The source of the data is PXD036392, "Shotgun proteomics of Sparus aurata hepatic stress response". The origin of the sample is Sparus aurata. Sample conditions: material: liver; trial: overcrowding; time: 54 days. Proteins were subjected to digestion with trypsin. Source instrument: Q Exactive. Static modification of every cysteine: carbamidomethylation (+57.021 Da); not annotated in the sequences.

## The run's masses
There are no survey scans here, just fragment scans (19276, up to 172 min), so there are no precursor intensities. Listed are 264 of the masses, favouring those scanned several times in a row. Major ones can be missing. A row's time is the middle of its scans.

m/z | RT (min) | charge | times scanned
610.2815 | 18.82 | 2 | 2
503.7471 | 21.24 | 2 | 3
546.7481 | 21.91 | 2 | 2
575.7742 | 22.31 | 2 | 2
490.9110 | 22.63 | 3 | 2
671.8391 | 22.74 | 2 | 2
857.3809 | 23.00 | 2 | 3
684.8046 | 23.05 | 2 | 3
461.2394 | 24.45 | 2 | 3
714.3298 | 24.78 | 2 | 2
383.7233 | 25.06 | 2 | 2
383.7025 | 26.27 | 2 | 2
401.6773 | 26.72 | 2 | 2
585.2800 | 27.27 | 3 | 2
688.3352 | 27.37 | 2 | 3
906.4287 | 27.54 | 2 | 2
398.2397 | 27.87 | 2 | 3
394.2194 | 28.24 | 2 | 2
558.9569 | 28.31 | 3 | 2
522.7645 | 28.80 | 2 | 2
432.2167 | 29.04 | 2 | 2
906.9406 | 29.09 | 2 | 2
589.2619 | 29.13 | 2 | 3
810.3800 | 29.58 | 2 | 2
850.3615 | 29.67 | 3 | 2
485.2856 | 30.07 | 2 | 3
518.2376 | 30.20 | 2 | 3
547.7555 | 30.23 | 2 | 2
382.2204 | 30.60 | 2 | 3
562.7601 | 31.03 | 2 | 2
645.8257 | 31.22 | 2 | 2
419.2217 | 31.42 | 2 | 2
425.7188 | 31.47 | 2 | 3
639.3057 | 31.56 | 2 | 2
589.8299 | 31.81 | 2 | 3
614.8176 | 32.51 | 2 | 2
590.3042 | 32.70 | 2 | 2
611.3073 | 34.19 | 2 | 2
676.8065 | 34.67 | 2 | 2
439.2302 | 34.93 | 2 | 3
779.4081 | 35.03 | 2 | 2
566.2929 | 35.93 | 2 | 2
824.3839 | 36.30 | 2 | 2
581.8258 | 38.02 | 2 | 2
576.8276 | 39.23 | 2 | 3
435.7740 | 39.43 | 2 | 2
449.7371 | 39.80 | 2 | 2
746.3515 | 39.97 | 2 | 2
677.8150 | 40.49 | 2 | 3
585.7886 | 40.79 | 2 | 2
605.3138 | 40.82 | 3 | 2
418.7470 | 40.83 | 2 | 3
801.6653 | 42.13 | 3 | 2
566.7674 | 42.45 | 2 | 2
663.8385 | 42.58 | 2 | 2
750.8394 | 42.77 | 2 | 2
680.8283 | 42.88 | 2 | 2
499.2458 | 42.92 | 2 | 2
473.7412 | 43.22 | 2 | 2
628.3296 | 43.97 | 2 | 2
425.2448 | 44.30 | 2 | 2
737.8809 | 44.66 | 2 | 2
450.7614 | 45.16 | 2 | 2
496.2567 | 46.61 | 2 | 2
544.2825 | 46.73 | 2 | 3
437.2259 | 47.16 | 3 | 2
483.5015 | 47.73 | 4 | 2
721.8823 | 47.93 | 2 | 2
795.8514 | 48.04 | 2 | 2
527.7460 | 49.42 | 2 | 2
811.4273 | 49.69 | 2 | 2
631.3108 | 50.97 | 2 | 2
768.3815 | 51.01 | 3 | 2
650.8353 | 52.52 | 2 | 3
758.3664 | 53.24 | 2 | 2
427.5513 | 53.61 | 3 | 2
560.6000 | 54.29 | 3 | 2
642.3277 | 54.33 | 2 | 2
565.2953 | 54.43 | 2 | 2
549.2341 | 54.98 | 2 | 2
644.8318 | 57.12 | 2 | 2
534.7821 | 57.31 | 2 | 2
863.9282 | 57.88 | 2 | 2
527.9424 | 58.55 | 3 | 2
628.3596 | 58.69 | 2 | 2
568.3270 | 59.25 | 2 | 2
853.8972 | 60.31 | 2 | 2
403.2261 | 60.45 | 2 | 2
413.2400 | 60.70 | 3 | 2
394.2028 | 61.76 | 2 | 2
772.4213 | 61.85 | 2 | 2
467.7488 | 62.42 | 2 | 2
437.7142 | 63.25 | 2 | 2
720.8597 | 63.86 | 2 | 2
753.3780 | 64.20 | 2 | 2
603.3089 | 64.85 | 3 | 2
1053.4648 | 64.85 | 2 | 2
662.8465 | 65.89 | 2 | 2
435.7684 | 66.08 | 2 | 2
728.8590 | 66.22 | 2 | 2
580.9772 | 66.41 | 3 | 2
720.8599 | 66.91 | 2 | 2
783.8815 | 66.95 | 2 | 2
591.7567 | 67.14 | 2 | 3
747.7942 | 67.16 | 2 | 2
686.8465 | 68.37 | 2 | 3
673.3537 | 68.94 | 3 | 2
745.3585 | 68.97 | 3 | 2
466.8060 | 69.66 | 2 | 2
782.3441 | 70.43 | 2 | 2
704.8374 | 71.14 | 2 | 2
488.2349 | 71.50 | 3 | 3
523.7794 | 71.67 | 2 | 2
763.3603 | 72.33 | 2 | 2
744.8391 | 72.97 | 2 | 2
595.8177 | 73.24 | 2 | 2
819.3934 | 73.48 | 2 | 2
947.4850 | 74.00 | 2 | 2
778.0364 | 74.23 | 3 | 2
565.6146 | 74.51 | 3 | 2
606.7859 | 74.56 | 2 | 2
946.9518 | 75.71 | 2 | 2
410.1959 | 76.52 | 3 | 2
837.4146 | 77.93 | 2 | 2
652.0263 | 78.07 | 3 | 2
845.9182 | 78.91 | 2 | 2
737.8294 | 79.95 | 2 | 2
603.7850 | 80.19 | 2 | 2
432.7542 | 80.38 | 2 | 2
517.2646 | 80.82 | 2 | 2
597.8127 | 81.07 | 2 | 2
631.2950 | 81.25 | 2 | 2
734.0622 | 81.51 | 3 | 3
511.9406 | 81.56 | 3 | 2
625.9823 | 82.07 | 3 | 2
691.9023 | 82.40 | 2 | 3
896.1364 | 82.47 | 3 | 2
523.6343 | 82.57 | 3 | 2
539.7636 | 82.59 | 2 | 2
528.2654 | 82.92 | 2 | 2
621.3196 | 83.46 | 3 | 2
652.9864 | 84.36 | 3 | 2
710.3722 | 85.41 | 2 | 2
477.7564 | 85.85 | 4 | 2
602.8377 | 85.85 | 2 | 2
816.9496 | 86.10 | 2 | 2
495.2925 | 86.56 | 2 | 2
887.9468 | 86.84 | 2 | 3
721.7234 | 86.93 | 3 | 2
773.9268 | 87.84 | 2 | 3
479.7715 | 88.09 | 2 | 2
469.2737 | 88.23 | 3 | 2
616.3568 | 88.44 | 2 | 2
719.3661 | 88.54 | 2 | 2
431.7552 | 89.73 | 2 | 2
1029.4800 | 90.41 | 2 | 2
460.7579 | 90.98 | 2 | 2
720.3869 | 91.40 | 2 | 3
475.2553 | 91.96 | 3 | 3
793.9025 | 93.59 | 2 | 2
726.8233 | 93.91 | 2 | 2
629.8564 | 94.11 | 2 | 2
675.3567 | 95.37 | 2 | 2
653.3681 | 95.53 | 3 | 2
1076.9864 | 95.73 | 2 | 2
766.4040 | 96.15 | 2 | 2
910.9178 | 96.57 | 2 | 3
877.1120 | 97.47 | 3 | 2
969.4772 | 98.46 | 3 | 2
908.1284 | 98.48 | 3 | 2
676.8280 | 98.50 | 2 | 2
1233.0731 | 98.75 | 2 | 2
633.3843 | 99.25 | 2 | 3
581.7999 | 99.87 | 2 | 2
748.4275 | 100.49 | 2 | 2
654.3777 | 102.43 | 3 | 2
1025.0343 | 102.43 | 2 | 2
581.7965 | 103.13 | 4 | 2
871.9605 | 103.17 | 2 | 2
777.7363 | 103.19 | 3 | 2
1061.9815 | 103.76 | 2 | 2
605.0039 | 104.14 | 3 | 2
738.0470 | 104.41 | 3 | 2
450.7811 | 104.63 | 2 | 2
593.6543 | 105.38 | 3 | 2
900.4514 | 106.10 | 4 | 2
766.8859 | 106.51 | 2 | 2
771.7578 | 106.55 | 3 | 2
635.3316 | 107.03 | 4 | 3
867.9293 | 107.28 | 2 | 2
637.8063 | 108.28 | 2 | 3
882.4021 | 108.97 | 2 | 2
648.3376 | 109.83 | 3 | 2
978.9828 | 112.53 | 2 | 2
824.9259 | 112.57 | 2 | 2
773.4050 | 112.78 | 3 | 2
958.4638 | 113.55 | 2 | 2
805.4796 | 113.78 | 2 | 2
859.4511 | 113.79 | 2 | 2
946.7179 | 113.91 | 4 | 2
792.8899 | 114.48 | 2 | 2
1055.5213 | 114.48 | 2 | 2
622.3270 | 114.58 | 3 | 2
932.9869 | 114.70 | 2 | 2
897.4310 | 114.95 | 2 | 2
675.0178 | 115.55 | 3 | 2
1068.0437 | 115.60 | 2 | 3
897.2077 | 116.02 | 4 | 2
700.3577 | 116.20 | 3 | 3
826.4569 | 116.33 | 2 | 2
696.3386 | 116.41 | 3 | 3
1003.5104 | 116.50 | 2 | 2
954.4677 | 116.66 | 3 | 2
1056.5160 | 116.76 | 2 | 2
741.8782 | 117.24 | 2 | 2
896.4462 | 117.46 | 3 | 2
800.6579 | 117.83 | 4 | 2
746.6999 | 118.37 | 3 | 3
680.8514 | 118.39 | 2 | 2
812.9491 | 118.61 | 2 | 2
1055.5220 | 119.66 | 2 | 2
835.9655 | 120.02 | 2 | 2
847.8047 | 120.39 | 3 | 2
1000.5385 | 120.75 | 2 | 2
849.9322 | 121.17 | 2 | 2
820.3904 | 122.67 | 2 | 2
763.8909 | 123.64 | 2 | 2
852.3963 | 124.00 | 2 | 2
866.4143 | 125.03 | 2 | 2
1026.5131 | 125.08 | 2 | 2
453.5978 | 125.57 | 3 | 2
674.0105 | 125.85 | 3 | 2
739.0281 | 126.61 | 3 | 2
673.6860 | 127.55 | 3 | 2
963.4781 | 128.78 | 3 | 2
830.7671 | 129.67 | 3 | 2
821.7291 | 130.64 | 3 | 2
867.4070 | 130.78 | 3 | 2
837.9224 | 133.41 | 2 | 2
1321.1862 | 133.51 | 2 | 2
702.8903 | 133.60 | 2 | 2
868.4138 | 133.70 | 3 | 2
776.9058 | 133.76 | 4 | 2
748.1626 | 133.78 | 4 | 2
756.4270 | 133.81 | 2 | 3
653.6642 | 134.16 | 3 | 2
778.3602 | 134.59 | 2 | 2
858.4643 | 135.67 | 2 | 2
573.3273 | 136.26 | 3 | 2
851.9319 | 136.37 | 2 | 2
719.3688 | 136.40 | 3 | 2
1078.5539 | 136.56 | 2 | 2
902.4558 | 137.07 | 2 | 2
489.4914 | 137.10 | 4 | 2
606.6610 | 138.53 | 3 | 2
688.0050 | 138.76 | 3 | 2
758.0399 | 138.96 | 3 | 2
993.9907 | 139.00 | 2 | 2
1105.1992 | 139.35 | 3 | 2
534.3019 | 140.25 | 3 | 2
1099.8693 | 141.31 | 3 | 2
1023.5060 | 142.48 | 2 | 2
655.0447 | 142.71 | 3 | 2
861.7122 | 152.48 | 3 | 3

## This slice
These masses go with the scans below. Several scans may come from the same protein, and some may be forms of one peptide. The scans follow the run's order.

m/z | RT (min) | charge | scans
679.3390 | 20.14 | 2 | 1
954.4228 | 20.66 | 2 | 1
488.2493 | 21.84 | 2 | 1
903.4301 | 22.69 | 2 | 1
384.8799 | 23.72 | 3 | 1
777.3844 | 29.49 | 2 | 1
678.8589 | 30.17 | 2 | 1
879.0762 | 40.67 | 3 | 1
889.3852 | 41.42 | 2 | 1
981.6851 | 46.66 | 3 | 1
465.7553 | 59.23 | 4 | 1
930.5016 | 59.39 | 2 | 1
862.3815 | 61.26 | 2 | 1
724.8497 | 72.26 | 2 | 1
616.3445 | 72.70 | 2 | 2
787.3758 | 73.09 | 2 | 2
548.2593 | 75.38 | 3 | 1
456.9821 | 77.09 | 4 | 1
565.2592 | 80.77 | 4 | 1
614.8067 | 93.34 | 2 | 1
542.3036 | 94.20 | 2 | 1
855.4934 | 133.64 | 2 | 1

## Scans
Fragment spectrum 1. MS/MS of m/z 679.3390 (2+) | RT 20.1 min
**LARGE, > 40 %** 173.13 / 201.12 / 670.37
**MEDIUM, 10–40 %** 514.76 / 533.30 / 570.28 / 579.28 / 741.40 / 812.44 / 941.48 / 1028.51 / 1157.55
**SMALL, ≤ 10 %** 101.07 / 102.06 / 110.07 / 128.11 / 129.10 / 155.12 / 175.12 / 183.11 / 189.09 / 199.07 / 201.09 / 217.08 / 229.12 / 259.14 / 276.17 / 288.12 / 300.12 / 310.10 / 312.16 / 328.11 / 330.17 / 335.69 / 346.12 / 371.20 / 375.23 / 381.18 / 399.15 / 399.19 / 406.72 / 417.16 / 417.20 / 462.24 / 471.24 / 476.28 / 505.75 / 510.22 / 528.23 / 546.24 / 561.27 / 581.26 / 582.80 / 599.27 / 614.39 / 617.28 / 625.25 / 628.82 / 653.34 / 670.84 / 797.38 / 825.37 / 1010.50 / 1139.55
Best match: TVESEAAHGTVTR (very high, 99%)
Protein: Isocitrate dehydrogenase [NADP] (IDH1, A0A671YFF8)
What each peak is: 175.12 [y1] | 276.17 [y2] | 375.23 [y3] | 476.28 [y4] | 533.30 [y5] | 670.37 [y6] | 335.69 [y6 2+] | 741.40 [y7] | 371.20 [y7 2+] | 812.44 [y8] | 406.72 [y8 2+] | 941.48 [y9] | 471.24 [y9 2+] | 1028.51 [y10] | 514.76 [y10 2+] | 1157.55 [y11] | 579.28 [y11 2+] | 628.82 [y12 2+] | 201.12 [b2] | 330.17 [b3] | 417.20 [b4] | 546.24 [b5] | 617.28 [b6] | 825.37 [b8] | 259.14 [y2-NH3] | 653.34 [y6-NH3] | 462.24 [y9-H2O 2+] | 1010.50 [y10-H2O] | 505.75 [y10-H2O 2+] | 1139.55 [y11-H2O] | 570.28 [y11-H2O 2+] | 183.11 [b2-H2O] | 312.16 [b3-H2O] | 399.19 [b4-H2O] | 528.23 [b5-H2O] | 599.27 [b6-H2O] | 173.13 [a2] | 797.38 [a8] | 189.09 [ES-CO internal] | 199.07 [ES-H2O internal] | 201.09 [EA internal] | 217.08 [ES internal] | 229.12 [VE internal] | 288.12 [SEA internal] | 328.11 [ESE-H2O internal] | 346.12 [ESE internal] | 417.16 [ESEA internal] | 102.06 [imm. E] | 110.07 [imm. H]

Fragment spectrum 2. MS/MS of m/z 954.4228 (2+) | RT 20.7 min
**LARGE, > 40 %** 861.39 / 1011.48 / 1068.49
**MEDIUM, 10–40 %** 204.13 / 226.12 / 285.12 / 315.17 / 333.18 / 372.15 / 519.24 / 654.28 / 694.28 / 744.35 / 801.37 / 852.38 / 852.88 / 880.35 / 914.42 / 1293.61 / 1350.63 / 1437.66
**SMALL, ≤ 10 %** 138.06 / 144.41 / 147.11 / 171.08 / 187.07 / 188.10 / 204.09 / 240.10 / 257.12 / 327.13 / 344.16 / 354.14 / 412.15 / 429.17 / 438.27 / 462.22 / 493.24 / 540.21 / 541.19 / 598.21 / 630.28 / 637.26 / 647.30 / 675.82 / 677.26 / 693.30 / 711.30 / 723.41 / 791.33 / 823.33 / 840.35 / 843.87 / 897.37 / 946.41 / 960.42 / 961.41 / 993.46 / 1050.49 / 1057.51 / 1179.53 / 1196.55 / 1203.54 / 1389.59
Best match: GEP(ox)GNSGPQGPP(ox)GPQGEEGK (moderate, 70%)
Protein: Collagen, type I, alpha 2 (COL1A2, A0A671TPX8), if the peptide is right
What each peak is: 147.11 [y1] | 204.13 [y2] | 333.18 [y3] | 462.22 [y4] | 519.24 [y5] | 647.30 [y6] | 744.35 [y7] | 801.37 [y8] | 914.42 [y9] | 1011.48 [y10] | 1068.49 [y11] | 1196.55 [y12] | 1293.61 [y13] | 1350.63 [y14] | 675.82 [y14 2+] | 1437.66 [y15] | 861.39 [y18 2+] | 187.07 [b2] | 840.35 [b9] | 897.37 [b10] | 1389.59 [b15] | 315.17 [y3-H2O] | 630.28 [y6-NH3] | 993.46 [y10-H2O] | 1050.49 [y11-H2O] | 1179.53 [y12-NH3] | 852.38 [y18-H2O 2+] | 852.88 [y18-NH3 2+] | 540.21 [b6-H2O] | 541.19 [b6-NH3] | 598.21 [b7-NH3] | 694.28 [b8-H2O] | 823.33 [b9-NH3] | 880.35 [b10-NH3] | 171.08 [P(ox)G internal] | 226.12 [PQ internal] | 285.12 [P(ox)GN internal] | 372.15 [P(ox)GNS internal] | 429.17 [P(ox)GNSG internal] | 493.24 [PQGPP(ox) internal]

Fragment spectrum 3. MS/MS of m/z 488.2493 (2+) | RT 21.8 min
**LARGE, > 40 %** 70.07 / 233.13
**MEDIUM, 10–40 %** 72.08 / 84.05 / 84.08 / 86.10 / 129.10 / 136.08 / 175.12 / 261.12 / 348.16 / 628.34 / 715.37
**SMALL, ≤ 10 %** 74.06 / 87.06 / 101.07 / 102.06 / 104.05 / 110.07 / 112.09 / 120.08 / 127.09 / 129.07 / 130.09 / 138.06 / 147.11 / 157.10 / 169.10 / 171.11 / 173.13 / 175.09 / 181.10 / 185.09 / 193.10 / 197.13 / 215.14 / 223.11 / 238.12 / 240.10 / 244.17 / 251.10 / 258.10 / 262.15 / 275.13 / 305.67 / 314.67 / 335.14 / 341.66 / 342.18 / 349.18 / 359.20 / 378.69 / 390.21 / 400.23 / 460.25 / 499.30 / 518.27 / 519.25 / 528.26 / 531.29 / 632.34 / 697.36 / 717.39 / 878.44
Best match: PYSPATPSR (very high, 99%)
Protein: Cordon-bleu WH2 repeat protein like 1 (COBLL1, A0A671XJD6)
What each peak is: 175.12 [y1] | 262.15 [y2] | 359.20 [y3] | 460.25 [y4] | 531.29 [y5] | 628.34 [y6] | 314.67 [y6 2+] | 715.37 [y7] | 878.44 [y8] | 261.12 [b2] | 348.16 [b3] | 342.18 [y3-NH3] | 305.67 [y6-H2O 2+] | 697.36 [y7-H2O] | 349.18 [y7-H2O 2+] | 233.13 [a2] | 157.10 [SP-CO internal] | 169.10 [PA internal] | 185.09 [SP internal] | 223.11 [YS-CO internal] | 251.10 [YS internal] | 70.07 [imm. P] | 74.06 [imm. T] | 112.09 [imm. R-NH3] | 136.08 [imm. Y]

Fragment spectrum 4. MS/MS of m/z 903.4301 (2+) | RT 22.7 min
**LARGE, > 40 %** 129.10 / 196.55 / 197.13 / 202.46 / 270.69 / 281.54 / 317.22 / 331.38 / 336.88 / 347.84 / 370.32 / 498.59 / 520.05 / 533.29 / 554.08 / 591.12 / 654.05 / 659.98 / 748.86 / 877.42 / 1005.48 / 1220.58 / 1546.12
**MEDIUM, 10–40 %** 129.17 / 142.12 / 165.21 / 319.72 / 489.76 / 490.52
Best match: LTENQSQQSEQSEGLK (high, 90%)
Protein: Coiled-coil domain containing 88C (CCDC88C, A0A671X942)
What each peak is: 317.22 [y3] | 533.29 [y5] | 877.42 [y8] | 1005.48 [y9] | 1220.58 [y11] | 129.10 [y1-H2O] | 197.13 [b2-H2O]

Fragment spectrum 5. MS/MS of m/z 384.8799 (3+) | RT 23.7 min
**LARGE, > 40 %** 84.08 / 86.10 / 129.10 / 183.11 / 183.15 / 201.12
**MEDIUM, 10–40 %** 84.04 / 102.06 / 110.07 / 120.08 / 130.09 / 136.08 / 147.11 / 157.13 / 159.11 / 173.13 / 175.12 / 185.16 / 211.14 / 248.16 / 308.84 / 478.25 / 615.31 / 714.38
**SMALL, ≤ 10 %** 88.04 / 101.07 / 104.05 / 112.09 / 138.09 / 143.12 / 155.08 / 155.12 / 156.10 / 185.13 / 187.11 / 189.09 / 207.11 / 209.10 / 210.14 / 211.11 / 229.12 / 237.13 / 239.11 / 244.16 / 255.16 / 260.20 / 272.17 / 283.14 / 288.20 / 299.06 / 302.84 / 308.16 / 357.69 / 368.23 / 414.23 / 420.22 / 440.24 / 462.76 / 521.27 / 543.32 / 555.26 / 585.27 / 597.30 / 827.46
Best match: DIPLVHTETK (high, 85%)
What each peak is: 147.11 [y1] | 248.16 [y2] | 478.25 [y4] | 615.31 [y5] | 308.16 [y5 2+] | 714.38 [y6] | 357.69 [y6 2+] | 827.46 [y7] | 414.23 [y7 2+] | 462.76 [y8 2+] | 308.84 [y8 3+] | 229.12 [b2] | 129.10 [y1-H2O] | 130.09 [y1-NH3] | 597.30 [y5-H2O] | 211.11 [b2-H2O] | 88.04 [a1] | 201.12 [a2] | 84.04 [imm. E-H2O] | 84.08 [imm. K-NH3] | 86.10 [imm. L/I] | 102.06 [imm. E] | 110.07 [imm. H]

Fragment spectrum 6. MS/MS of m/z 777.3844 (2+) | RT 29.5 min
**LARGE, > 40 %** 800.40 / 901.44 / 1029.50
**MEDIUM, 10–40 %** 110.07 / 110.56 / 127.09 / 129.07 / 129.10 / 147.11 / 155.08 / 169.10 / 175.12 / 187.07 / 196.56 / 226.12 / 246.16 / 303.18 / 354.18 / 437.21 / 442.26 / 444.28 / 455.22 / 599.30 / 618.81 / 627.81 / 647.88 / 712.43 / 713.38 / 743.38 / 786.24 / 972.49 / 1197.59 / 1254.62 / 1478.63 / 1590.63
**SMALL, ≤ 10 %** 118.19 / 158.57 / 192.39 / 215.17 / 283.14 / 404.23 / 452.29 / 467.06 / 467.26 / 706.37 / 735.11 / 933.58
Best match: GEIGPAGATGPSGAQGAR (very high, 99%)
Protein: Collagen, type I, alpha 2 (COL1A2, A0A671TPX8)
What each peak is: 175.12 [y1] | 246.16 [y2] | 303.18 [y3] | 743.38 [y8] | 800.40 [y9] | 901.44 [y10] | 972.49 [y11] | 1029.50 [y12] | 1197.59 [y14] | 599.30 [y14 2+] | 1254.62 [y15] | 627.81 [y15 2+] | 187.07 [b2] | 618.81 [y15-H2O 2+] | 127.09 [GP-CO internal] | 129.07 [AG internal] | 155.08 [GP internal] | 169.10 [PA internal] | 226.12 [GPA internal] | 283.14 [GPAG internal] | 455.22 [PAGATG internal]

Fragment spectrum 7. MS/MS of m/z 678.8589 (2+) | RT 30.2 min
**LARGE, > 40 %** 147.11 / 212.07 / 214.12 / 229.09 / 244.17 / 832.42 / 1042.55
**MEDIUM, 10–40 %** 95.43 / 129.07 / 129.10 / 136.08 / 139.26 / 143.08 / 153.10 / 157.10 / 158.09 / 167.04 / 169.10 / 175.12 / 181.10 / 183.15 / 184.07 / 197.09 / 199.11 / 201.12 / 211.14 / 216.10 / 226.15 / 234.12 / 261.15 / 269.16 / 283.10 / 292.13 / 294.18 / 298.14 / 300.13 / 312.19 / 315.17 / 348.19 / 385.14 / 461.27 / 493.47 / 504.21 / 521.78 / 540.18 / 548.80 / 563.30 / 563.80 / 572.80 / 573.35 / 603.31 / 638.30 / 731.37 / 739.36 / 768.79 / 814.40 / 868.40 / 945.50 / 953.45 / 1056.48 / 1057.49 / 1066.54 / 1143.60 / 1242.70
Best match: VNTPLTQSGGGTPK (very high, 99%)
Protein: Solute carrier family 43 member 1b (SLC43A1, A0A671UZL3)
What each peak is: 147.11 [y1] | 244.17 [y2] | 603.31 [y7] | 731.37 [y8] | 832.42 [y9] | 945.50 [y10] | 1042.55 [y11] | 521.78 [y11 2+] | 1143.60 [y12] | 214.12 [b2] | 315.17 [b3] | 129.10 [y1-H2O] | 226.15 [y2-H2O] | 814.40 [y9-H2O] | 563.30 [y12-H2O 2+] | 197.09 [b2-NH3] | 298.14 [b3-NH3] | 216.10 [GGT internal] | 294.18 [TPL-H2O internal] | 312.19 [TPL internal] | 563.80 [y12-H2O 2+ isotope]

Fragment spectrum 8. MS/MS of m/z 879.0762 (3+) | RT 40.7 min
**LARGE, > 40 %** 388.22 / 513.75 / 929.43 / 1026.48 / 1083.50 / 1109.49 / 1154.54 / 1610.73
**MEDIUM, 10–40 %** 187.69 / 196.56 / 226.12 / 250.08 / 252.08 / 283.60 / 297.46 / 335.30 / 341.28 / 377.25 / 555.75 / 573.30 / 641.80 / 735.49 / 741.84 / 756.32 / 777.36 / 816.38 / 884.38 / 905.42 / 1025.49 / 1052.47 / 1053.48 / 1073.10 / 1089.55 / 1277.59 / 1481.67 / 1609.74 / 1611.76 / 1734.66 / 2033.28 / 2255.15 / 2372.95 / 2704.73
Best match: GAP(ox)GDRGEAGPAGPAGFAGPP(ox)GADGQP(ox)GAK (very low, 30%)
Protein: Collagen, type I, alpha 1b (COL1A1, A0A671YFV1), if the peptide is right
What each peak is: 388.22 [y4] | 573.30 [y6] | 816.38 [y9] | 929.43 [y10] | 1026.48 [y11] | 513.75 [y11 2+] | 1083.50 [y12] | 1154.54 [y13] | 756.32 [b8] | 884.38 [b10] | 1052.47 [b12] | 1109.49 [b13] | 1277.59 [b15] | 1481.67 [b17] | 1609.74 [b19] | 226.12 [AGP internal] | 1053.48 [b12 isotope]

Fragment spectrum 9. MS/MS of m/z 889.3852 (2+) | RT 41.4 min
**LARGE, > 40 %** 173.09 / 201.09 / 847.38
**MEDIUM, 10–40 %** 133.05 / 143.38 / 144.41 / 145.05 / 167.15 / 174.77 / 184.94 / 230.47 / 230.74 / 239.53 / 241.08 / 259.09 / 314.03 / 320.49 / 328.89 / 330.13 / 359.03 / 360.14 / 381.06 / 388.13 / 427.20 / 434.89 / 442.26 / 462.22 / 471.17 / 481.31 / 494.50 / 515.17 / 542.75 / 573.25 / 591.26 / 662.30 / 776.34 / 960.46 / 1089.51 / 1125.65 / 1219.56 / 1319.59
Best match: AEEETEEIANAEGEEK (very high, 99%)
Protein: Erythrocyte membrane protein band 4.1 like 2 (EPB41L2, A0A671Y4R6)
What each peak is: 462.22 [y4] | 591.26 [y5] | 662.30 [y6] | 776.34 [y7] | 847.38 [y8] | 960.46 [y9] | 1089.51 [y10] | 1319.59 [y12] | 201.09 [b2] | 330.13 [b3] | 573.25 [y5-H2O] | 173.09 [a2] | 241.08 [EE-H2O internal] | 259.09 [EE internal] | 360.14 [EET internal] | 388.13 [EEE internal]

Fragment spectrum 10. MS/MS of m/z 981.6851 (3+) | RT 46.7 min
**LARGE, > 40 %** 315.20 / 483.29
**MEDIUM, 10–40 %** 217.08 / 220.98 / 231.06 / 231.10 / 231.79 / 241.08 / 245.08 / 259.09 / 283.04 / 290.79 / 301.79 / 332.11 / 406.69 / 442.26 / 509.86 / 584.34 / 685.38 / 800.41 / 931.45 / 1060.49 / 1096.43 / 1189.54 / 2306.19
Best match: EESEDEDDDDEDDSEEEMDTTPAPAK (high, 90%)
Protein: Nucleolin (ncl, A0A671Z3U5)
What each peak is: 315.20 [y3] | 483.29 [y5] | 584.34 [y6] | 685.38 [y7] | 800.41 [y8] | 931.45 [y9] | 1060.49 [y10] | 1189.54 [y11] | 259.09 [b2] | 241.08 [b2-H2O] | 231.10 [a2] | 217.08 [ES internal] | 231.06 [DD internal] | 245.08 [ED internal] | 332.11 [SED internal]

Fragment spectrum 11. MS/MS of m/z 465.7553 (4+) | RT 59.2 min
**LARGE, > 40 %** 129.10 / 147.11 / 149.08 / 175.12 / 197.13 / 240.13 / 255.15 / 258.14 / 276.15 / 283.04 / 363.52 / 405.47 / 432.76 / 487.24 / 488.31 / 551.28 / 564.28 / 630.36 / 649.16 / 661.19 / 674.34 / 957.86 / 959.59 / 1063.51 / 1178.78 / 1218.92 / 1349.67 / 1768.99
Best match: LAQHSHLADATVQLVEK (high, 90%)
Protein: 15-hydroxyprostaglandin dehydrogenase [NAD(+)] (zgc:56585, A0A671YDM0)
What each peak is: 147.11 [y1] | 276.15 [y2] | 488.31 [y4] | 674.34 [b6] | 487.24 [b9 2+] | 129.10 [y1-H2O] | 258.14 [y2-H2O] | 564.28 [b11-H2O 2+]

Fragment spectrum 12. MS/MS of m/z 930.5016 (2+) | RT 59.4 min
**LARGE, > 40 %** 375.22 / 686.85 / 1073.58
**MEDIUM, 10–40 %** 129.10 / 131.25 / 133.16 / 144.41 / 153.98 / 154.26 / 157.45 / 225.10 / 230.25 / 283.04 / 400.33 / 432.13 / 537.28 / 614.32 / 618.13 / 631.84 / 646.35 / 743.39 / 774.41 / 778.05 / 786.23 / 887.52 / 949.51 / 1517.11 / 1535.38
Best match: LAQHSHLADATVQLVEK (high, 90%)
Protein: 15-hydroxyprostaglandin dehydrogenase [NAD(+)] (zgc:56585, A0A671YDM0)
What each peak is: 375.22 [y3] | 887.52 [y8] | 1073.58 [y10] | 774.41 [y14 2+] | 537.28 [b5] | 686.85 [b13 2+] | 743.39 [b14 2+] | 129.10 [y1-H2O]

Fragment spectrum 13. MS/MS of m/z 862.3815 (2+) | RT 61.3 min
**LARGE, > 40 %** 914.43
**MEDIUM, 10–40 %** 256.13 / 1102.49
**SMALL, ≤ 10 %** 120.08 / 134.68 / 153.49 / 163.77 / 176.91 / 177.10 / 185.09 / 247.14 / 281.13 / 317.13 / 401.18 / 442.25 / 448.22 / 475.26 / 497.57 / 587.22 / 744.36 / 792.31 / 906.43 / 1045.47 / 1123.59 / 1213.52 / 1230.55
Best match: GFTGMQGMP(ox)GPAGASGER (high, 85%)
Protein: Collagen, type I, alpha 1b (COL1A1, A0A671YFV1)
What each peak is: 448.22 [y4] | 744.36 [y8] | 914.43 [y10] | 1045.47 [y11] | 1102.49 [y12] | 1230.55 [y13] | 1213.52 [y13-NH3] | 792.31 [b8-H2O] | 177.10 [a2] | 317.13 [GMQ internal] | 120.08 [imm. F]

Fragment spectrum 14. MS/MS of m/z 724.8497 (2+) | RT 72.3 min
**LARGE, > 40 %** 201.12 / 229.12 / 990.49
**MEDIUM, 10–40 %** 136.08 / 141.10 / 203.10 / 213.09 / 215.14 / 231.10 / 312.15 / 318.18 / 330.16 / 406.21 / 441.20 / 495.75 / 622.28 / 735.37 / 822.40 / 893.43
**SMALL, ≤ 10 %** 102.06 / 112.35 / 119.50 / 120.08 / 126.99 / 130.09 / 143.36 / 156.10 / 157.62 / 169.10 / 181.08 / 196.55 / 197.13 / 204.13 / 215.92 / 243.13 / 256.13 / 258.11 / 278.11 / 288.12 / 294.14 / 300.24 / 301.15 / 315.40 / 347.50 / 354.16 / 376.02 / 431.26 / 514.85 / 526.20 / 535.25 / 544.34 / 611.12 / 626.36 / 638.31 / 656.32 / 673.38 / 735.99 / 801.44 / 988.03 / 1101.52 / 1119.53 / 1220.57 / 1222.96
Best match: DITEPASLSEAGMK (very high, 99%)
Protein: Glutathione S-transferase kappa (gstk1, A0A671WAQ9)
What each peak is: 406.21 [y4] | 535.25 [y5] | 622.28 [y6] | 735.37 [y7] | 822.40 [y8] | 893.43 [y9] | 990.49 [y10] | 495.75 [y10 2+] | 1119.53 [y11] | 1220.57 [y12] | 229.12 [b2] | 330.16 [b3] | 130.09 [y1-NH3] | 1101.52 [y11-H2O] | 312.15 [b3-H2O] | 441.20 [b4-H2O] | 201.12 [a2] | 141.10 [PA-CO internal] | 169.10 [PA internal] | 197.13 [IT-H2O internal] | 203.10 [TE-CO internal] | 213.09 [TE-H2O internal] | 215.14 [IT internal] | 231.10 [TE internal] | 256.13 [PAS internal] | 258.11 [EAG internal] | 288.12 [SEA internal] | 102.06 [imm. E]
Probably co-isolated: EIYNEQELLNGK, charge 2, m/z 725.36; its peaks: 204.13 [y2] | 243.13 [b2] | 318.18 [y3] | 431.26 [y4] | 544.34 [y5] | 673.38 [y6] | 801.44 [y7]

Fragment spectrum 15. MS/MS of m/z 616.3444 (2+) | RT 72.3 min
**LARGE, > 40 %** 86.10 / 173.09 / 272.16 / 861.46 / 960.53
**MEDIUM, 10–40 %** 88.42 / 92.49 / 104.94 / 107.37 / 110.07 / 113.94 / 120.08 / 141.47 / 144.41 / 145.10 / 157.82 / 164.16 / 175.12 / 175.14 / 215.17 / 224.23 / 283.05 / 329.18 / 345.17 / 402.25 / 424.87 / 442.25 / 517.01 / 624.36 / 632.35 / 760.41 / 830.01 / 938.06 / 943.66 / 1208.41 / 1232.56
Best match: TAVVTGAVMGIGR (very high, 99%)
Protein: 15-hydroxyprostaglandin dehydrogenase [NAD(+)] (zgc:56585, A0A671YDM0)
What each peak is: 175.12 [y1] | 402.25 [y4] | 632.35 [y6] | 760.41 [y8] | 861.46 [y9] | 960.53 [y10] | 173.09 [b2] | 272.16 [b3] | 145.10 [a2] | 329.18 [VTGA internal] | 86.10 [imm. L/I]

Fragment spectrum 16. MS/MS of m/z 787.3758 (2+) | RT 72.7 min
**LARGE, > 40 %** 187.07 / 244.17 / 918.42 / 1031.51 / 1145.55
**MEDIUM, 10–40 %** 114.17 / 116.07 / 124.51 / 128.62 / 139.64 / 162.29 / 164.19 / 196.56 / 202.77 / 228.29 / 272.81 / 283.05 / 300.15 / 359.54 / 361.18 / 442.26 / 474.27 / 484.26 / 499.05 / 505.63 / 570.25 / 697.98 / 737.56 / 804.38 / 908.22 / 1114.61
Best match: DALENLNNTDIEGR (very high, 99%)
Protein: Nucleolin (ncl, A0A671Z3U5)
What each peak is: 361.18 [y3] | 474.27 [y4] | 804.38 [y7] | 918.42 [y8] | 1031.51 [y9] | 1145.55 [y10] | 187.07 [b2] | 300.15 [b3]

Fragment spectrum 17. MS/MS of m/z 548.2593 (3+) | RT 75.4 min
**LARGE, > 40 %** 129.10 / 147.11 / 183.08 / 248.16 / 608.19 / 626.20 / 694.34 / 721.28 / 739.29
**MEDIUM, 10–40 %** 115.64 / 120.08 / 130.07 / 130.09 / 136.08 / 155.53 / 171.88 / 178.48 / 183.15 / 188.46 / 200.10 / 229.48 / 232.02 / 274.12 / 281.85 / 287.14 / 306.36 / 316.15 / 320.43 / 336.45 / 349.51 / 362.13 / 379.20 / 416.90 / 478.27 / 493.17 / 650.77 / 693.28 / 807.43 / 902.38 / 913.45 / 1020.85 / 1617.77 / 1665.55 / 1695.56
Best match: EEDHDLPLSEVMTK (very high, 99%)
Protein: Inosine-5'-monophosphate dehydrogenase (IMPDH2, A0A671YW46)
What each peak is: 147.11 [y1] | 248.16 [y2] | 379.20 [y3] | 478.27 [y4] | 694.34 [y6] | 807.43 [y7] | 626.20 [b5] | 739.29 [b6] | 129.10 [y1-H2O] | 130.09 [y1-NH3] | 493.17 [b4-H2O] | 608.19 [b5-H2O] | 721.28 [b6-H2O] | 316.15 [SEV internal]

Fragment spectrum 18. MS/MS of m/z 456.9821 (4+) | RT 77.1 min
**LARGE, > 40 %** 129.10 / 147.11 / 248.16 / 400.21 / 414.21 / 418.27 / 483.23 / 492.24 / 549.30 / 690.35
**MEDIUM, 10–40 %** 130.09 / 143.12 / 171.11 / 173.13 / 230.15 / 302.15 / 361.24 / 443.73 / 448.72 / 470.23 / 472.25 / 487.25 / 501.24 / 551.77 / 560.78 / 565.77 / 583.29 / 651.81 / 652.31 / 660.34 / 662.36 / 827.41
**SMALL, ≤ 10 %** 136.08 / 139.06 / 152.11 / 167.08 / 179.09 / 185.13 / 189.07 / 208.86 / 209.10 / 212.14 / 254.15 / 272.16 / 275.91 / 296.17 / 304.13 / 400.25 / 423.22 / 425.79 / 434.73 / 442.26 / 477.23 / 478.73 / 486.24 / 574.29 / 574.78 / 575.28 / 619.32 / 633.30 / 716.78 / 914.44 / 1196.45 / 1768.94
Best match: SIRDFAHSSFQMGLTK (very high, 99%)
Protein: Isocitrate dehydrogenase [NADP] (IDH1, A0A671YFF8)
What each peak is: 147.11 [y1] | 248.16 [y2] | 361.24 [y3] | 418.27 [y4] | 549.30 [y5] | 472.25 [b4] | 619.32 [b5] | 690.35 [b6] | 827.41 [b7] | 414.21 [b7 2+] | 914.44 [b8] | 501.24 [b9 2+] | 574.78 [b10 2+] | 129.10 [y1-H2O] | 130.09 [y1-NH3] | 230.15 [y2-H2O] | 400.25 [y4-H2O] | 660.34 [y6-NH3] | 448.72 [b8-H2O 2+] | 492.24 [b9-H2O 2+] | 565.77 [b10-H2O 2+] | 173.13 [a2] | 662.36 [a6] | 143.12 [GL-CO internal] | 171.11 [GL internal] | 189.07 [MG internal] | 209.10 [AH internal] | 254.15 [GLT-H2O internal] | 272.16 [GLT internal] | 302.15 [MGL internal] | 575.28 [b10 2+ isotope]

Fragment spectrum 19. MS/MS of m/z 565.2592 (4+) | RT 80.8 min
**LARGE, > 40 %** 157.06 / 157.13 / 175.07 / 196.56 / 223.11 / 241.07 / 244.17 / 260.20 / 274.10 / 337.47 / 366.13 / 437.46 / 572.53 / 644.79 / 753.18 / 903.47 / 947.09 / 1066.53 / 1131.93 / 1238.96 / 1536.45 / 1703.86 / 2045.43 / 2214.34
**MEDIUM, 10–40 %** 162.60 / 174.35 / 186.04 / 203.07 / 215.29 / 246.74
Best match: YSDALEDGGFHYGFNSTHLK (low, 60%)
Protein: Epoxide hydrolase 1 (LOC115596303, A0A671YVR0), if the peptide is right
What each peak is: 260.20 [y2] | 903.47 [y8] | 1066.53 [y9] | 366.13 [b3] | 223.11 [a2]

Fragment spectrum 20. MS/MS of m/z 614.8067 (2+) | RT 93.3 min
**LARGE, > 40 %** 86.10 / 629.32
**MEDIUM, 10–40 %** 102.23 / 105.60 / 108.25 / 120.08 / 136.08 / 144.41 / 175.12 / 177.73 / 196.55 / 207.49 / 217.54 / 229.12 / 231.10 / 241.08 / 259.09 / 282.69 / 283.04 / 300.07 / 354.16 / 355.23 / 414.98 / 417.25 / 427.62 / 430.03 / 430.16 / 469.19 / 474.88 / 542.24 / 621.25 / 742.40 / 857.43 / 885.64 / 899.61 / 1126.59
Best match: EELDLPDLER (very high, 99%)
Protein: Cordon-bleu WH2 repeat protein like 1 (COBLL1, A0A671XJD6)
What each peak is: 175.12 [y1] | 417.25 [y3] | 629.32 [y5] | 742.40 [y6] | 857.43 [y7] | 259.09 [b2] | 241.08 [b2-H2O] | 354.16 [b3-H2O] | 469.19 [b4-H2O] | 231.10 [a2] | 229.12 [LD internal] | 86.10 [imm. L/I]

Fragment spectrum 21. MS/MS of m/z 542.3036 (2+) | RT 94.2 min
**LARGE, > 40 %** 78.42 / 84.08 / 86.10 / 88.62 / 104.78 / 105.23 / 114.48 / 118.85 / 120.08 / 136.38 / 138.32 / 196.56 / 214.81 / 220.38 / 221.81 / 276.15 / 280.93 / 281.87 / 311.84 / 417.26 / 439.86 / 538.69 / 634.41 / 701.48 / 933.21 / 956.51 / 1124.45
Best match: RLFPFFEK (high, 90%)
Protein: Epoxide hydrolase 1 (LOC115596303, A0A671YVR0)
What each peak is: 276.15 [y2] | 417.26 [b3] | 84.08 [imm. K-NH3] | 86.10 [imm. L/I] | 120.08 [imm. F]

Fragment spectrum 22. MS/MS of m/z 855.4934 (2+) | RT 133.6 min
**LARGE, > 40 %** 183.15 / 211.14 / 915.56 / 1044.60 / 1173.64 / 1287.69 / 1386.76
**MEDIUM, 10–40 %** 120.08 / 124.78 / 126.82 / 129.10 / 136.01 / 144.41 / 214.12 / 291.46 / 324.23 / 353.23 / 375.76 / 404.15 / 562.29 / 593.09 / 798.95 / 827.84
Best match: LPIVNEEGSLVSIIAR (high, 90%)
Protein: Inosine-5'-monophosphate dehydrogenase (IMPDH2, A0A671YW46)
What each peak is: 915.56 [y9] | 1044.60 [y10] | 1173.64 [y11] | 1287.69 [y12] | 1386.76 [y13] | 798.95 [y15 2+] | 211.14 [b2] | 324.23 [b3] | 183.15 [a2] | 214.12 [VN internal]

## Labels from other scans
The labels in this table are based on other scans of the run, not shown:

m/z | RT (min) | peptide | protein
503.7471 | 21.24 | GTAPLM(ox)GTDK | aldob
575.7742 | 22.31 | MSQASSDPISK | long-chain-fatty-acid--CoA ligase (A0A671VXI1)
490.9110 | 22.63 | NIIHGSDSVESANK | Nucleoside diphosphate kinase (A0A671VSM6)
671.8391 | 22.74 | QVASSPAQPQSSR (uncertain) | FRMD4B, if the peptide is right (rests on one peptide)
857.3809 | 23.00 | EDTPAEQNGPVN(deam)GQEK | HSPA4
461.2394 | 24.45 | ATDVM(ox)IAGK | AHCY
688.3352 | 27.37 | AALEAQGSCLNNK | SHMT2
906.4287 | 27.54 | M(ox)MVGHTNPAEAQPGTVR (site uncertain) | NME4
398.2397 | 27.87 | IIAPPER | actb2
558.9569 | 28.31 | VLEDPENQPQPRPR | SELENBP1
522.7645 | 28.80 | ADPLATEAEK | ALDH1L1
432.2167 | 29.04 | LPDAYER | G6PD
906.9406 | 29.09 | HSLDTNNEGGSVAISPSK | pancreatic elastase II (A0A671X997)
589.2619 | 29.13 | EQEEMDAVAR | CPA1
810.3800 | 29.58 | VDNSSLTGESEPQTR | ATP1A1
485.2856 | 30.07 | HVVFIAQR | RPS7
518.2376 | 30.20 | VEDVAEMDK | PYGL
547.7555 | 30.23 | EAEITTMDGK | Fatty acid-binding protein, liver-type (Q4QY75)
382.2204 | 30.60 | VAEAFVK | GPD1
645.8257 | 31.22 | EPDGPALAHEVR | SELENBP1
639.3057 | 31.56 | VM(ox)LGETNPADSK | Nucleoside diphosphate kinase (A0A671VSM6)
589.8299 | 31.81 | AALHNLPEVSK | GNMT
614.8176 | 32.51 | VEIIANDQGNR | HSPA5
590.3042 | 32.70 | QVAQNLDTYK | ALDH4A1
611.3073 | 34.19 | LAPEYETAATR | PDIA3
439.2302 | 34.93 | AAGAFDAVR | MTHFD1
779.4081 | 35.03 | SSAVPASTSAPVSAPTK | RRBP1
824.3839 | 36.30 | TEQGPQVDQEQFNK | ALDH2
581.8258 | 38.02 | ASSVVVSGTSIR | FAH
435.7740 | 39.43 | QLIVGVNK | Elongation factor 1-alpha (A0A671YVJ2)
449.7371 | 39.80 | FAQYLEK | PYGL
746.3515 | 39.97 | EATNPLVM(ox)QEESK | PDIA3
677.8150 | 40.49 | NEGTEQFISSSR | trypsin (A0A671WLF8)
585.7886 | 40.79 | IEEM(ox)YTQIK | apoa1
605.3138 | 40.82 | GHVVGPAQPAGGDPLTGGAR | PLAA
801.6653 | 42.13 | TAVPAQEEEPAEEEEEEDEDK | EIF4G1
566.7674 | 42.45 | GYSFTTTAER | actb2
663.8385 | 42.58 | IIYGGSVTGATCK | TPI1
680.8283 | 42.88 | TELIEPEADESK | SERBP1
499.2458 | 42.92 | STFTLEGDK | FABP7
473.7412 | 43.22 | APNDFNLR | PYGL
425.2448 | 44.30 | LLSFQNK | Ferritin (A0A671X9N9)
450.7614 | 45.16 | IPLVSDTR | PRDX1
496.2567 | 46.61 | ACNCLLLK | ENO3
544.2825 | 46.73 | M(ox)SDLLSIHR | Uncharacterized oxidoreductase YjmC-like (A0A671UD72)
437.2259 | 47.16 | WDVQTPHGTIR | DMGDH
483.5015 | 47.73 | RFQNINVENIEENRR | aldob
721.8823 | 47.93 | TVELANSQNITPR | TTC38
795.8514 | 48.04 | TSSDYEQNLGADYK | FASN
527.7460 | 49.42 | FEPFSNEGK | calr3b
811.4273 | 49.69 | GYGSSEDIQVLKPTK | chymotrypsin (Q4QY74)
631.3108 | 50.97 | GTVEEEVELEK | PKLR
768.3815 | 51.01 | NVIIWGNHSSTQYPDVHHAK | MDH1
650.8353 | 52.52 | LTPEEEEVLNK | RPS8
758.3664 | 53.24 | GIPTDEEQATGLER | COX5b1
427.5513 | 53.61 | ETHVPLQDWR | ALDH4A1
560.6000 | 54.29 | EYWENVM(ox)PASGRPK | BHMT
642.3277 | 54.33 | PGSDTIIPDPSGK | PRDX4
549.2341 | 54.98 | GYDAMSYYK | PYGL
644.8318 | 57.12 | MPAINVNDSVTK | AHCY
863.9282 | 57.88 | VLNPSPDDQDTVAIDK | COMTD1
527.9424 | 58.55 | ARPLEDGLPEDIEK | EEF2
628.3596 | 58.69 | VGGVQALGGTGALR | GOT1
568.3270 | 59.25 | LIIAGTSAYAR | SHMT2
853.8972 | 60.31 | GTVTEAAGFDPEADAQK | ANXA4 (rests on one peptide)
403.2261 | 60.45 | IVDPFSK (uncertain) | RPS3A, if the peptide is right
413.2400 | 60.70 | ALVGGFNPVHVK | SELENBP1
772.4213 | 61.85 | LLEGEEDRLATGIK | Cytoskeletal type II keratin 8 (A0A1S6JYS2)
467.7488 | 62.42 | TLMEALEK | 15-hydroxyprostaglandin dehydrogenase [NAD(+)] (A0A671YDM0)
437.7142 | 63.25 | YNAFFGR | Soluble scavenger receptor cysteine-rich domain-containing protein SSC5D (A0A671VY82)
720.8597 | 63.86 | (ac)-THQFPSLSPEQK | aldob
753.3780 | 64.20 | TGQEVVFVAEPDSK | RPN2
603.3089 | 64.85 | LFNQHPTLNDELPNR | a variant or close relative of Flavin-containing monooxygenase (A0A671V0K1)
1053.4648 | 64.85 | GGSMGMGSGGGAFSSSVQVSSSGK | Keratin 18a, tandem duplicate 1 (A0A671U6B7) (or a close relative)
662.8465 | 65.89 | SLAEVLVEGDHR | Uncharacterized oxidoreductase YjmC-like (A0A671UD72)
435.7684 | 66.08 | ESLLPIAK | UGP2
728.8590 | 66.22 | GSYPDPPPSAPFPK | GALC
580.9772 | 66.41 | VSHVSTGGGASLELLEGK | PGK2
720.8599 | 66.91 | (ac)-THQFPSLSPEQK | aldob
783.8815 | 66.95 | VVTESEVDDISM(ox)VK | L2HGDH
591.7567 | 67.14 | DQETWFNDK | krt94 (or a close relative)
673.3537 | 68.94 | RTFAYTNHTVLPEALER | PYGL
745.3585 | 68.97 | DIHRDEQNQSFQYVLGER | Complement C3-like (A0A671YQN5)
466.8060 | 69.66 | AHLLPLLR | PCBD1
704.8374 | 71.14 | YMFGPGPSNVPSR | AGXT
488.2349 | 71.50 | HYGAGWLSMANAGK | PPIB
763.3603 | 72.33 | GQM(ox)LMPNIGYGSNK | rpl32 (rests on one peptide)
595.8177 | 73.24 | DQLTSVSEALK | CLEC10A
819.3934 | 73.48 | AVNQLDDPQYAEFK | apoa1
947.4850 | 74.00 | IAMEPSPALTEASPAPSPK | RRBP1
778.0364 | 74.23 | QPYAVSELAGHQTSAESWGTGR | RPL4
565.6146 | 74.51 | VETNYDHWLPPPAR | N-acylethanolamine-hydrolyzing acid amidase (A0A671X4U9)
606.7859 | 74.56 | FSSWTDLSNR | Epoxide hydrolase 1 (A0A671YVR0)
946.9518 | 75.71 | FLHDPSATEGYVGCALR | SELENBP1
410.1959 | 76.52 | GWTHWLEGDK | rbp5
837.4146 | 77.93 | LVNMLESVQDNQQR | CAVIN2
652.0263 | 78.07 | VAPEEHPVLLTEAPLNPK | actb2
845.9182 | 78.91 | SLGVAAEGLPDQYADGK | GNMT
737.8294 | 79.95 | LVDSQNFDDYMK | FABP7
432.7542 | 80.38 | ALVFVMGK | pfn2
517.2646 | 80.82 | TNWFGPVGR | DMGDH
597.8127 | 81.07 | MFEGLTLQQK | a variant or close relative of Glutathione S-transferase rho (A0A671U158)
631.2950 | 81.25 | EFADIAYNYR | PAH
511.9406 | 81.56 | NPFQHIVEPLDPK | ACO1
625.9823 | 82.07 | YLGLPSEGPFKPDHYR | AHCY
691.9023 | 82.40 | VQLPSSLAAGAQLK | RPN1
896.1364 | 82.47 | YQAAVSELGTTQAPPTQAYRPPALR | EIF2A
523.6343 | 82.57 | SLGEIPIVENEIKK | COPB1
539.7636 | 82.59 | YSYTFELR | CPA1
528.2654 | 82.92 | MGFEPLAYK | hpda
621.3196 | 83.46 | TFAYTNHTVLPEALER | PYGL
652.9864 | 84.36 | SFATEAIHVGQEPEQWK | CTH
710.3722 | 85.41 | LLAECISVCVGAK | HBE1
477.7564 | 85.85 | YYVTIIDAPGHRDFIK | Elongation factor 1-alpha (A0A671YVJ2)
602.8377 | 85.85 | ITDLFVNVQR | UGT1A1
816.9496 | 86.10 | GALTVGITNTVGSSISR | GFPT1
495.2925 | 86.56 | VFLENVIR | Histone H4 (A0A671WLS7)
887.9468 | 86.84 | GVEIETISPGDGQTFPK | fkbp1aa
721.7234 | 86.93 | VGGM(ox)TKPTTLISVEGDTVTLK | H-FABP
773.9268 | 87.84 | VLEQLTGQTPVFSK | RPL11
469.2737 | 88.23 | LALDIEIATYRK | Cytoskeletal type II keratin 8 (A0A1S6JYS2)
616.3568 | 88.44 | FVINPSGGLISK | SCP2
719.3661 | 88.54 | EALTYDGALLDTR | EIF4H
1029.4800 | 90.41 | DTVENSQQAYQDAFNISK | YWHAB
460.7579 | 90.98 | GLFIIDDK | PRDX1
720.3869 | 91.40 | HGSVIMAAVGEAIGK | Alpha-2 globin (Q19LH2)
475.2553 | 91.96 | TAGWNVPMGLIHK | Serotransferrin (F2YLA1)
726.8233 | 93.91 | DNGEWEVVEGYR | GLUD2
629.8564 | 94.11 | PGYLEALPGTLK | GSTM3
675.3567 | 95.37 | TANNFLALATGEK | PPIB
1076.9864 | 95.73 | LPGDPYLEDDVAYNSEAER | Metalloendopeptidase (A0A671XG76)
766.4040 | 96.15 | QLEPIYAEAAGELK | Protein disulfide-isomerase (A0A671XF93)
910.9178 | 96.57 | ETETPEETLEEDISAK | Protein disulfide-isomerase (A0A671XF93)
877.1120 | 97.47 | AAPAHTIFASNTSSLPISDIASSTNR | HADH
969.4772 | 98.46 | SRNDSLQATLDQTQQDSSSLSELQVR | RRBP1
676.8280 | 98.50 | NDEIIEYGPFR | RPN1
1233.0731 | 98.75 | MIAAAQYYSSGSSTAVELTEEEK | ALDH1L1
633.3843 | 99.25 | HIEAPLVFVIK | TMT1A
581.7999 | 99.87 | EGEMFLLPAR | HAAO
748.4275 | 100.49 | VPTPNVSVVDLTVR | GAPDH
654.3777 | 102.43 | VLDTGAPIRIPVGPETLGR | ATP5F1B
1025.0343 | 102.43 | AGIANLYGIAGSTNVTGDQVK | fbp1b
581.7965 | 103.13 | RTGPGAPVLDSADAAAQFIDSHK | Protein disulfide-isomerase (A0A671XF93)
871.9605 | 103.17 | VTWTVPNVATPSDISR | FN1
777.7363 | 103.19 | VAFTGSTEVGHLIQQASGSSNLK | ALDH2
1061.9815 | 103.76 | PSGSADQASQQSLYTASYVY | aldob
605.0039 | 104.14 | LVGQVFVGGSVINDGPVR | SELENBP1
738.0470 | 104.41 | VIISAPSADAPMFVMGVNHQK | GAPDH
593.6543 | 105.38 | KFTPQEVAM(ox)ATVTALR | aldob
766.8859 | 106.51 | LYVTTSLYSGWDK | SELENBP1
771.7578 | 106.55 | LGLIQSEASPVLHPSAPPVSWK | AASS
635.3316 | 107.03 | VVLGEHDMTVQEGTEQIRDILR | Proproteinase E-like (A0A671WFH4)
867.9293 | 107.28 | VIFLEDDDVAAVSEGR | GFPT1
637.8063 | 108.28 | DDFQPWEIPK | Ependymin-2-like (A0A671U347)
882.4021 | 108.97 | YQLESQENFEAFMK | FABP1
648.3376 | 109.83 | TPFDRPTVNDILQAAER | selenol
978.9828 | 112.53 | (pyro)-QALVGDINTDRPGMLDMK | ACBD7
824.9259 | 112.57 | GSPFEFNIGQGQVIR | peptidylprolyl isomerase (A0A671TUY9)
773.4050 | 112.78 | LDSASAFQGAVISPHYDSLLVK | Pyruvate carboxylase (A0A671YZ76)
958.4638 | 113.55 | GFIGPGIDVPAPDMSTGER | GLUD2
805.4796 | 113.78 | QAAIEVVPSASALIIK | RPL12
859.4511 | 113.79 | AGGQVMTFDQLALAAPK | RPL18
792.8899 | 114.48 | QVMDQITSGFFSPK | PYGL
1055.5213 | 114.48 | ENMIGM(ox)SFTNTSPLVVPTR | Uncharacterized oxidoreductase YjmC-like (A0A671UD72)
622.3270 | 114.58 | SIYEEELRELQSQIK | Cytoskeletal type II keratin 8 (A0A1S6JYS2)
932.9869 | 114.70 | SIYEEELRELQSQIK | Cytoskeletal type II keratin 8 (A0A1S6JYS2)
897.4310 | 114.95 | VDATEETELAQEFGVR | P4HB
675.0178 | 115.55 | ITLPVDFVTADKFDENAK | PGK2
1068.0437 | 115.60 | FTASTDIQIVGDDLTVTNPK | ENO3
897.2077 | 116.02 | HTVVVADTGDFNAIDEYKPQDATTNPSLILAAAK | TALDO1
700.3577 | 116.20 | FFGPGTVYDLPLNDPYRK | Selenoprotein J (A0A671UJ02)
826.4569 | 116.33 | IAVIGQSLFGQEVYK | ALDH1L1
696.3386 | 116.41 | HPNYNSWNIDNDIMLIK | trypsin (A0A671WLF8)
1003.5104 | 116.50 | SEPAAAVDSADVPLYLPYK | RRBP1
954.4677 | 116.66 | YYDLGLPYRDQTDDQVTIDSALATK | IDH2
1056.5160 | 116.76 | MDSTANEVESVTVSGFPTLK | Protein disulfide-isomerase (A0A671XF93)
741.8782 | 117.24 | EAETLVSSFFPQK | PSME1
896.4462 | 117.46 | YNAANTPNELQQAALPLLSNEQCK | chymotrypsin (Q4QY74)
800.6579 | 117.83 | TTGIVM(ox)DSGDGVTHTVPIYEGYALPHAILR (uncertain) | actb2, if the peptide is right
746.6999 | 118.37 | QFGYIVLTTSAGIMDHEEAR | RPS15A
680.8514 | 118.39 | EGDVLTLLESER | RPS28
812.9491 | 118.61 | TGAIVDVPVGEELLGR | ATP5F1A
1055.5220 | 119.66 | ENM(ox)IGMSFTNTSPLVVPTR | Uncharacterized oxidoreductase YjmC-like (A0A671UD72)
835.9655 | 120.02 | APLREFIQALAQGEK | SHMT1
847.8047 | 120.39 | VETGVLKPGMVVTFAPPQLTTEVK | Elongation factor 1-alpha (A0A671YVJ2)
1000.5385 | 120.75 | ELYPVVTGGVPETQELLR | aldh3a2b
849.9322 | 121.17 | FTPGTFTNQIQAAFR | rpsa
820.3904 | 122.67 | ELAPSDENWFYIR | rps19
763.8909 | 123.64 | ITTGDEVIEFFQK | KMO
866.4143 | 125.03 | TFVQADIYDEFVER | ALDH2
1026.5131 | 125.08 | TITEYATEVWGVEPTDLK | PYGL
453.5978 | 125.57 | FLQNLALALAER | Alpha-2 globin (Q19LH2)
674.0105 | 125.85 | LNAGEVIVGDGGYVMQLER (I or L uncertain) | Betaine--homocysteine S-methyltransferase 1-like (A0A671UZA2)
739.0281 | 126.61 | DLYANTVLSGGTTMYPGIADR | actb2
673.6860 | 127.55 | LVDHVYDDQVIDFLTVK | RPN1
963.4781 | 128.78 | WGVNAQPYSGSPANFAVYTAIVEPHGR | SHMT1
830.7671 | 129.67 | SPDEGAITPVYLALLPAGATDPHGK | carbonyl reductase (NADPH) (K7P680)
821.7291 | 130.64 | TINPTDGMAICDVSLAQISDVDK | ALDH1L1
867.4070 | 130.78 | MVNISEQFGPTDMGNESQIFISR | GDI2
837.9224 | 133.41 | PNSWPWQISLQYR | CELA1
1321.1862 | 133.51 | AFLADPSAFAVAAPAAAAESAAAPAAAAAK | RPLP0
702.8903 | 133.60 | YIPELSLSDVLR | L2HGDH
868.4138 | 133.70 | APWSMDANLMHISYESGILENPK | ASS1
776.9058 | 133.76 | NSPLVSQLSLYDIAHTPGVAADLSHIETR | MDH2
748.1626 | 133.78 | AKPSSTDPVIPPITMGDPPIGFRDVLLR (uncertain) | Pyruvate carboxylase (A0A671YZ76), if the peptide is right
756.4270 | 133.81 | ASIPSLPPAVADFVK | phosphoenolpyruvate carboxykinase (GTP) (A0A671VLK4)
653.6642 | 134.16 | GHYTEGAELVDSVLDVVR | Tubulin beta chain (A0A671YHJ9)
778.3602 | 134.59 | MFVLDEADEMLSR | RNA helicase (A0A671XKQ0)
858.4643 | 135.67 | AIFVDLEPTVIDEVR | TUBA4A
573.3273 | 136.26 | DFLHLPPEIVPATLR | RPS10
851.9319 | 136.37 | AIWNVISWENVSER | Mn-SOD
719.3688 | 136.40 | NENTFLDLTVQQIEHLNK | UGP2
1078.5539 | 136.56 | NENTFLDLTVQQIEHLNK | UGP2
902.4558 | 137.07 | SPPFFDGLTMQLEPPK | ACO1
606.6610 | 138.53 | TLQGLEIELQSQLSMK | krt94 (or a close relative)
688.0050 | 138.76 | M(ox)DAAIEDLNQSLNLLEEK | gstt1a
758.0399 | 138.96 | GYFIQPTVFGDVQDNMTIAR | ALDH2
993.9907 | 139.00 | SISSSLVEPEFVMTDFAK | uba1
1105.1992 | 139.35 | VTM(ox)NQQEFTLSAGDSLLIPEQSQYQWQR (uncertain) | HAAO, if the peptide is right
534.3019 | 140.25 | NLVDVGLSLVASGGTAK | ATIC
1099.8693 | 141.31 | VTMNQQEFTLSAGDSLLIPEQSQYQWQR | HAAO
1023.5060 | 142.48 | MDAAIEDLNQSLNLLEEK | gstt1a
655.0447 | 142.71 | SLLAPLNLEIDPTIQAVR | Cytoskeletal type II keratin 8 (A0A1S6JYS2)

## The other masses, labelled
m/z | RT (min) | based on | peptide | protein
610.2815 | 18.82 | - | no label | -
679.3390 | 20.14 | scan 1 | TVESEAAHGTVTR | IDH1
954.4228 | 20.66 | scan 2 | GEP(ox)GNSGPQGPP(ox)GPQGEEGK (uncertain) | COL1A2, if the peptide is right
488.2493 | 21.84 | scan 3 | PYSPATPSR | COBLL1
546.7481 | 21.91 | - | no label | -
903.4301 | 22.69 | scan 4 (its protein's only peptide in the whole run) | LTENQSQQSEQSEGLK | CCDC88C (rests on one peptide)
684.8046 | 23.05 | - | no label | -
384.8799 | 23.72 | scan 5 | DIPLVHTETK | -
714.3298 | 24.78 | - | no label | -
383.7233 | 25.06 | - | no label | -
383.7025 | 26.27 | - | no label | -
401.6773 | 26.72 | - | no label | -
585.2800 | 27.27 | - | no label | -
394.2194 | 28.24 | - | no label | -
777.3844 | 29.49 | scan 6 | GEIGPAGATGPSGAQGAR | COL1A2
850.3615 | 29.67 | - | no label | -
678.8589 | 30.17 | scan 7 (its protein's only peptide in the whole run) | VNTPLTQSGGGTPK | SLC43A1 (rests on one peptide)
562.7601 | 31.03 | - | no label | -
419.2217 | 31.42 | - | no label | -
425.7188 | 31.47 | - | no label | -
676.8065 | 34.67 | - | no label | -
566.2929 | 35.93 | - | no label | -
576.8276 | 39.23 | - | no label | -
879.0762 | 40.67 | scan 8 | GAP(ox)GDRGEAGPAGPAGFAGPP(ox)GADGQP(ox)GAK (only a guess) | COL1A1, if the peptide is right
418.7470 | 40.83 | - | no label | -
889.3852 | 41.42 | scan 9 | AEEETEEIANAEGEEK | EPB41L2
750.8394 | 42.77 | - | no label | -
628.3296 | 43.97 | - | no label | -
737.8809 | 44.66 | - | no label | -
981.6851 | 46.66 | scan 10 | EESEDEDDDDEDDSEEEMDTTPAPAK | ncl
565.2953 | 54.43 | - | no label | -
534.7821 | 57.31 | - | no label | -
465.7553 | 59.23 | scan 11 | LAQHSHLADATVQLVEK | 15-hydroxyprostaglandin dehydrogenase [NAD(+)] (A0A671YDM0)
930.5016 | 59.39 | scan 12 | LAQHSHLADATVQLVEK | 15-hydroxyprostaglandin dehydrogenase [NAD(+)] (A0A671YDM0)
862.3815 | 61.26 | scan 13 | GFTGMQGMP(ox)GPAGASGER | COL1A1
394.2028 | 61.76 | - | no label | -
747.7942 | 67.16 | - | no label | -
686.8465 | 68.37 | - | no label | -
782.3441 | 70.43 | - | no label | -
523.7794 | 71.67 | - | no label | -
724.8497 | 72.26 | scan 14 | DITEPASLSEAGMK | gstk1
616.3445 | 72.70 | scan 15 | TAVVTGAVMGIGR | 15-hydroxyprostaglandin dehydrogenase [NAD(+)] (A0A671YDM0)
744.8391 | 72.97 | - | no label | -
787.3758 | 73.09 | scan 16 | DALENLNNTDIEGR | ncl
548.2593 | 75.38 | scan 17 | EEDHDLPLSEVMTK | IMPDH2
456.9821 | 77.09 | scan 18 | SIRDFAHSSFQMGLTK | IDH1
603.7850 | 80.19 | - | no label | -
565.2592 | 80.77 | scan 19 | YSDALEDGGFHYGFNSTHLK (uncertain) | Epoxide hydrolase 1 (A0A671YVR0), if the peptide is right
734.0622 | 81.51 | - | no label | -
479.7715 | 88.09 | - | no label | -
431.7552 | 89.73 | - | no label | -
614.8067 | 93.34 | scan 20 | EELDLPDLER | COBLL1
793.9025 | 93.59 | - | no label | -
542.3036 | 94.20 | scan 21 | RLFPFFEK | Epoxide hydrolase 1 (A0A671YVR0)
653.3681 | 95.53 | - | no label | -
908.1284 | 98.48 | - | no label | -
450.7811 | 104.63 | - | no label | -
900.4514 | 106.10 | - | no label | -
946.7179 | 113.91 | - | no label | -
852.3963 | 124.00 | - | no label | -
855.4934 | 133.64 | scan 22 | LPIVNEEGSLVSIIAR | IMPDH2
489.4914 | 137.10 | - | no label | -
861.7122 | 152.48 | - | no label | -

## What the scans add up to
- Scans 1 and 18: 2 peptides of Isocitrate dehydrogenase [NADP] (IDH1, A0A671YFF8). These scans cover residues 193-208 and 307-319 of its 420 residues.
- Scans 3 and 20: 2 peptides of Cordon-bleu WH2 repeat protein like 1 (COBLL1, A0A671XJD6). These scans cover residues 645-654 and 954-962 of its 1053 residues.
- Scans 10 and 16: 2 peptides of Nucleolin (ncl, A0A671Z3U5). These scans cover residues 184-209 and 499-512 of its 694 residues.
- Scans 11, 12 and 15: 2 peptides of 15-hydroxyprostaglandin dehydrogenase [NAD(+)] (zgc:56585, A0A671YDM0). These scans cover residues 68-80 and 259-275 of its 318 residues.
- Scans 17 and 22: 2 peptides of Inosine-5'-monophosphate dehydrogenase (IMPDH2, A0A671YW46). These scans cover residues 197-210 and 238-253 of its 543 residues.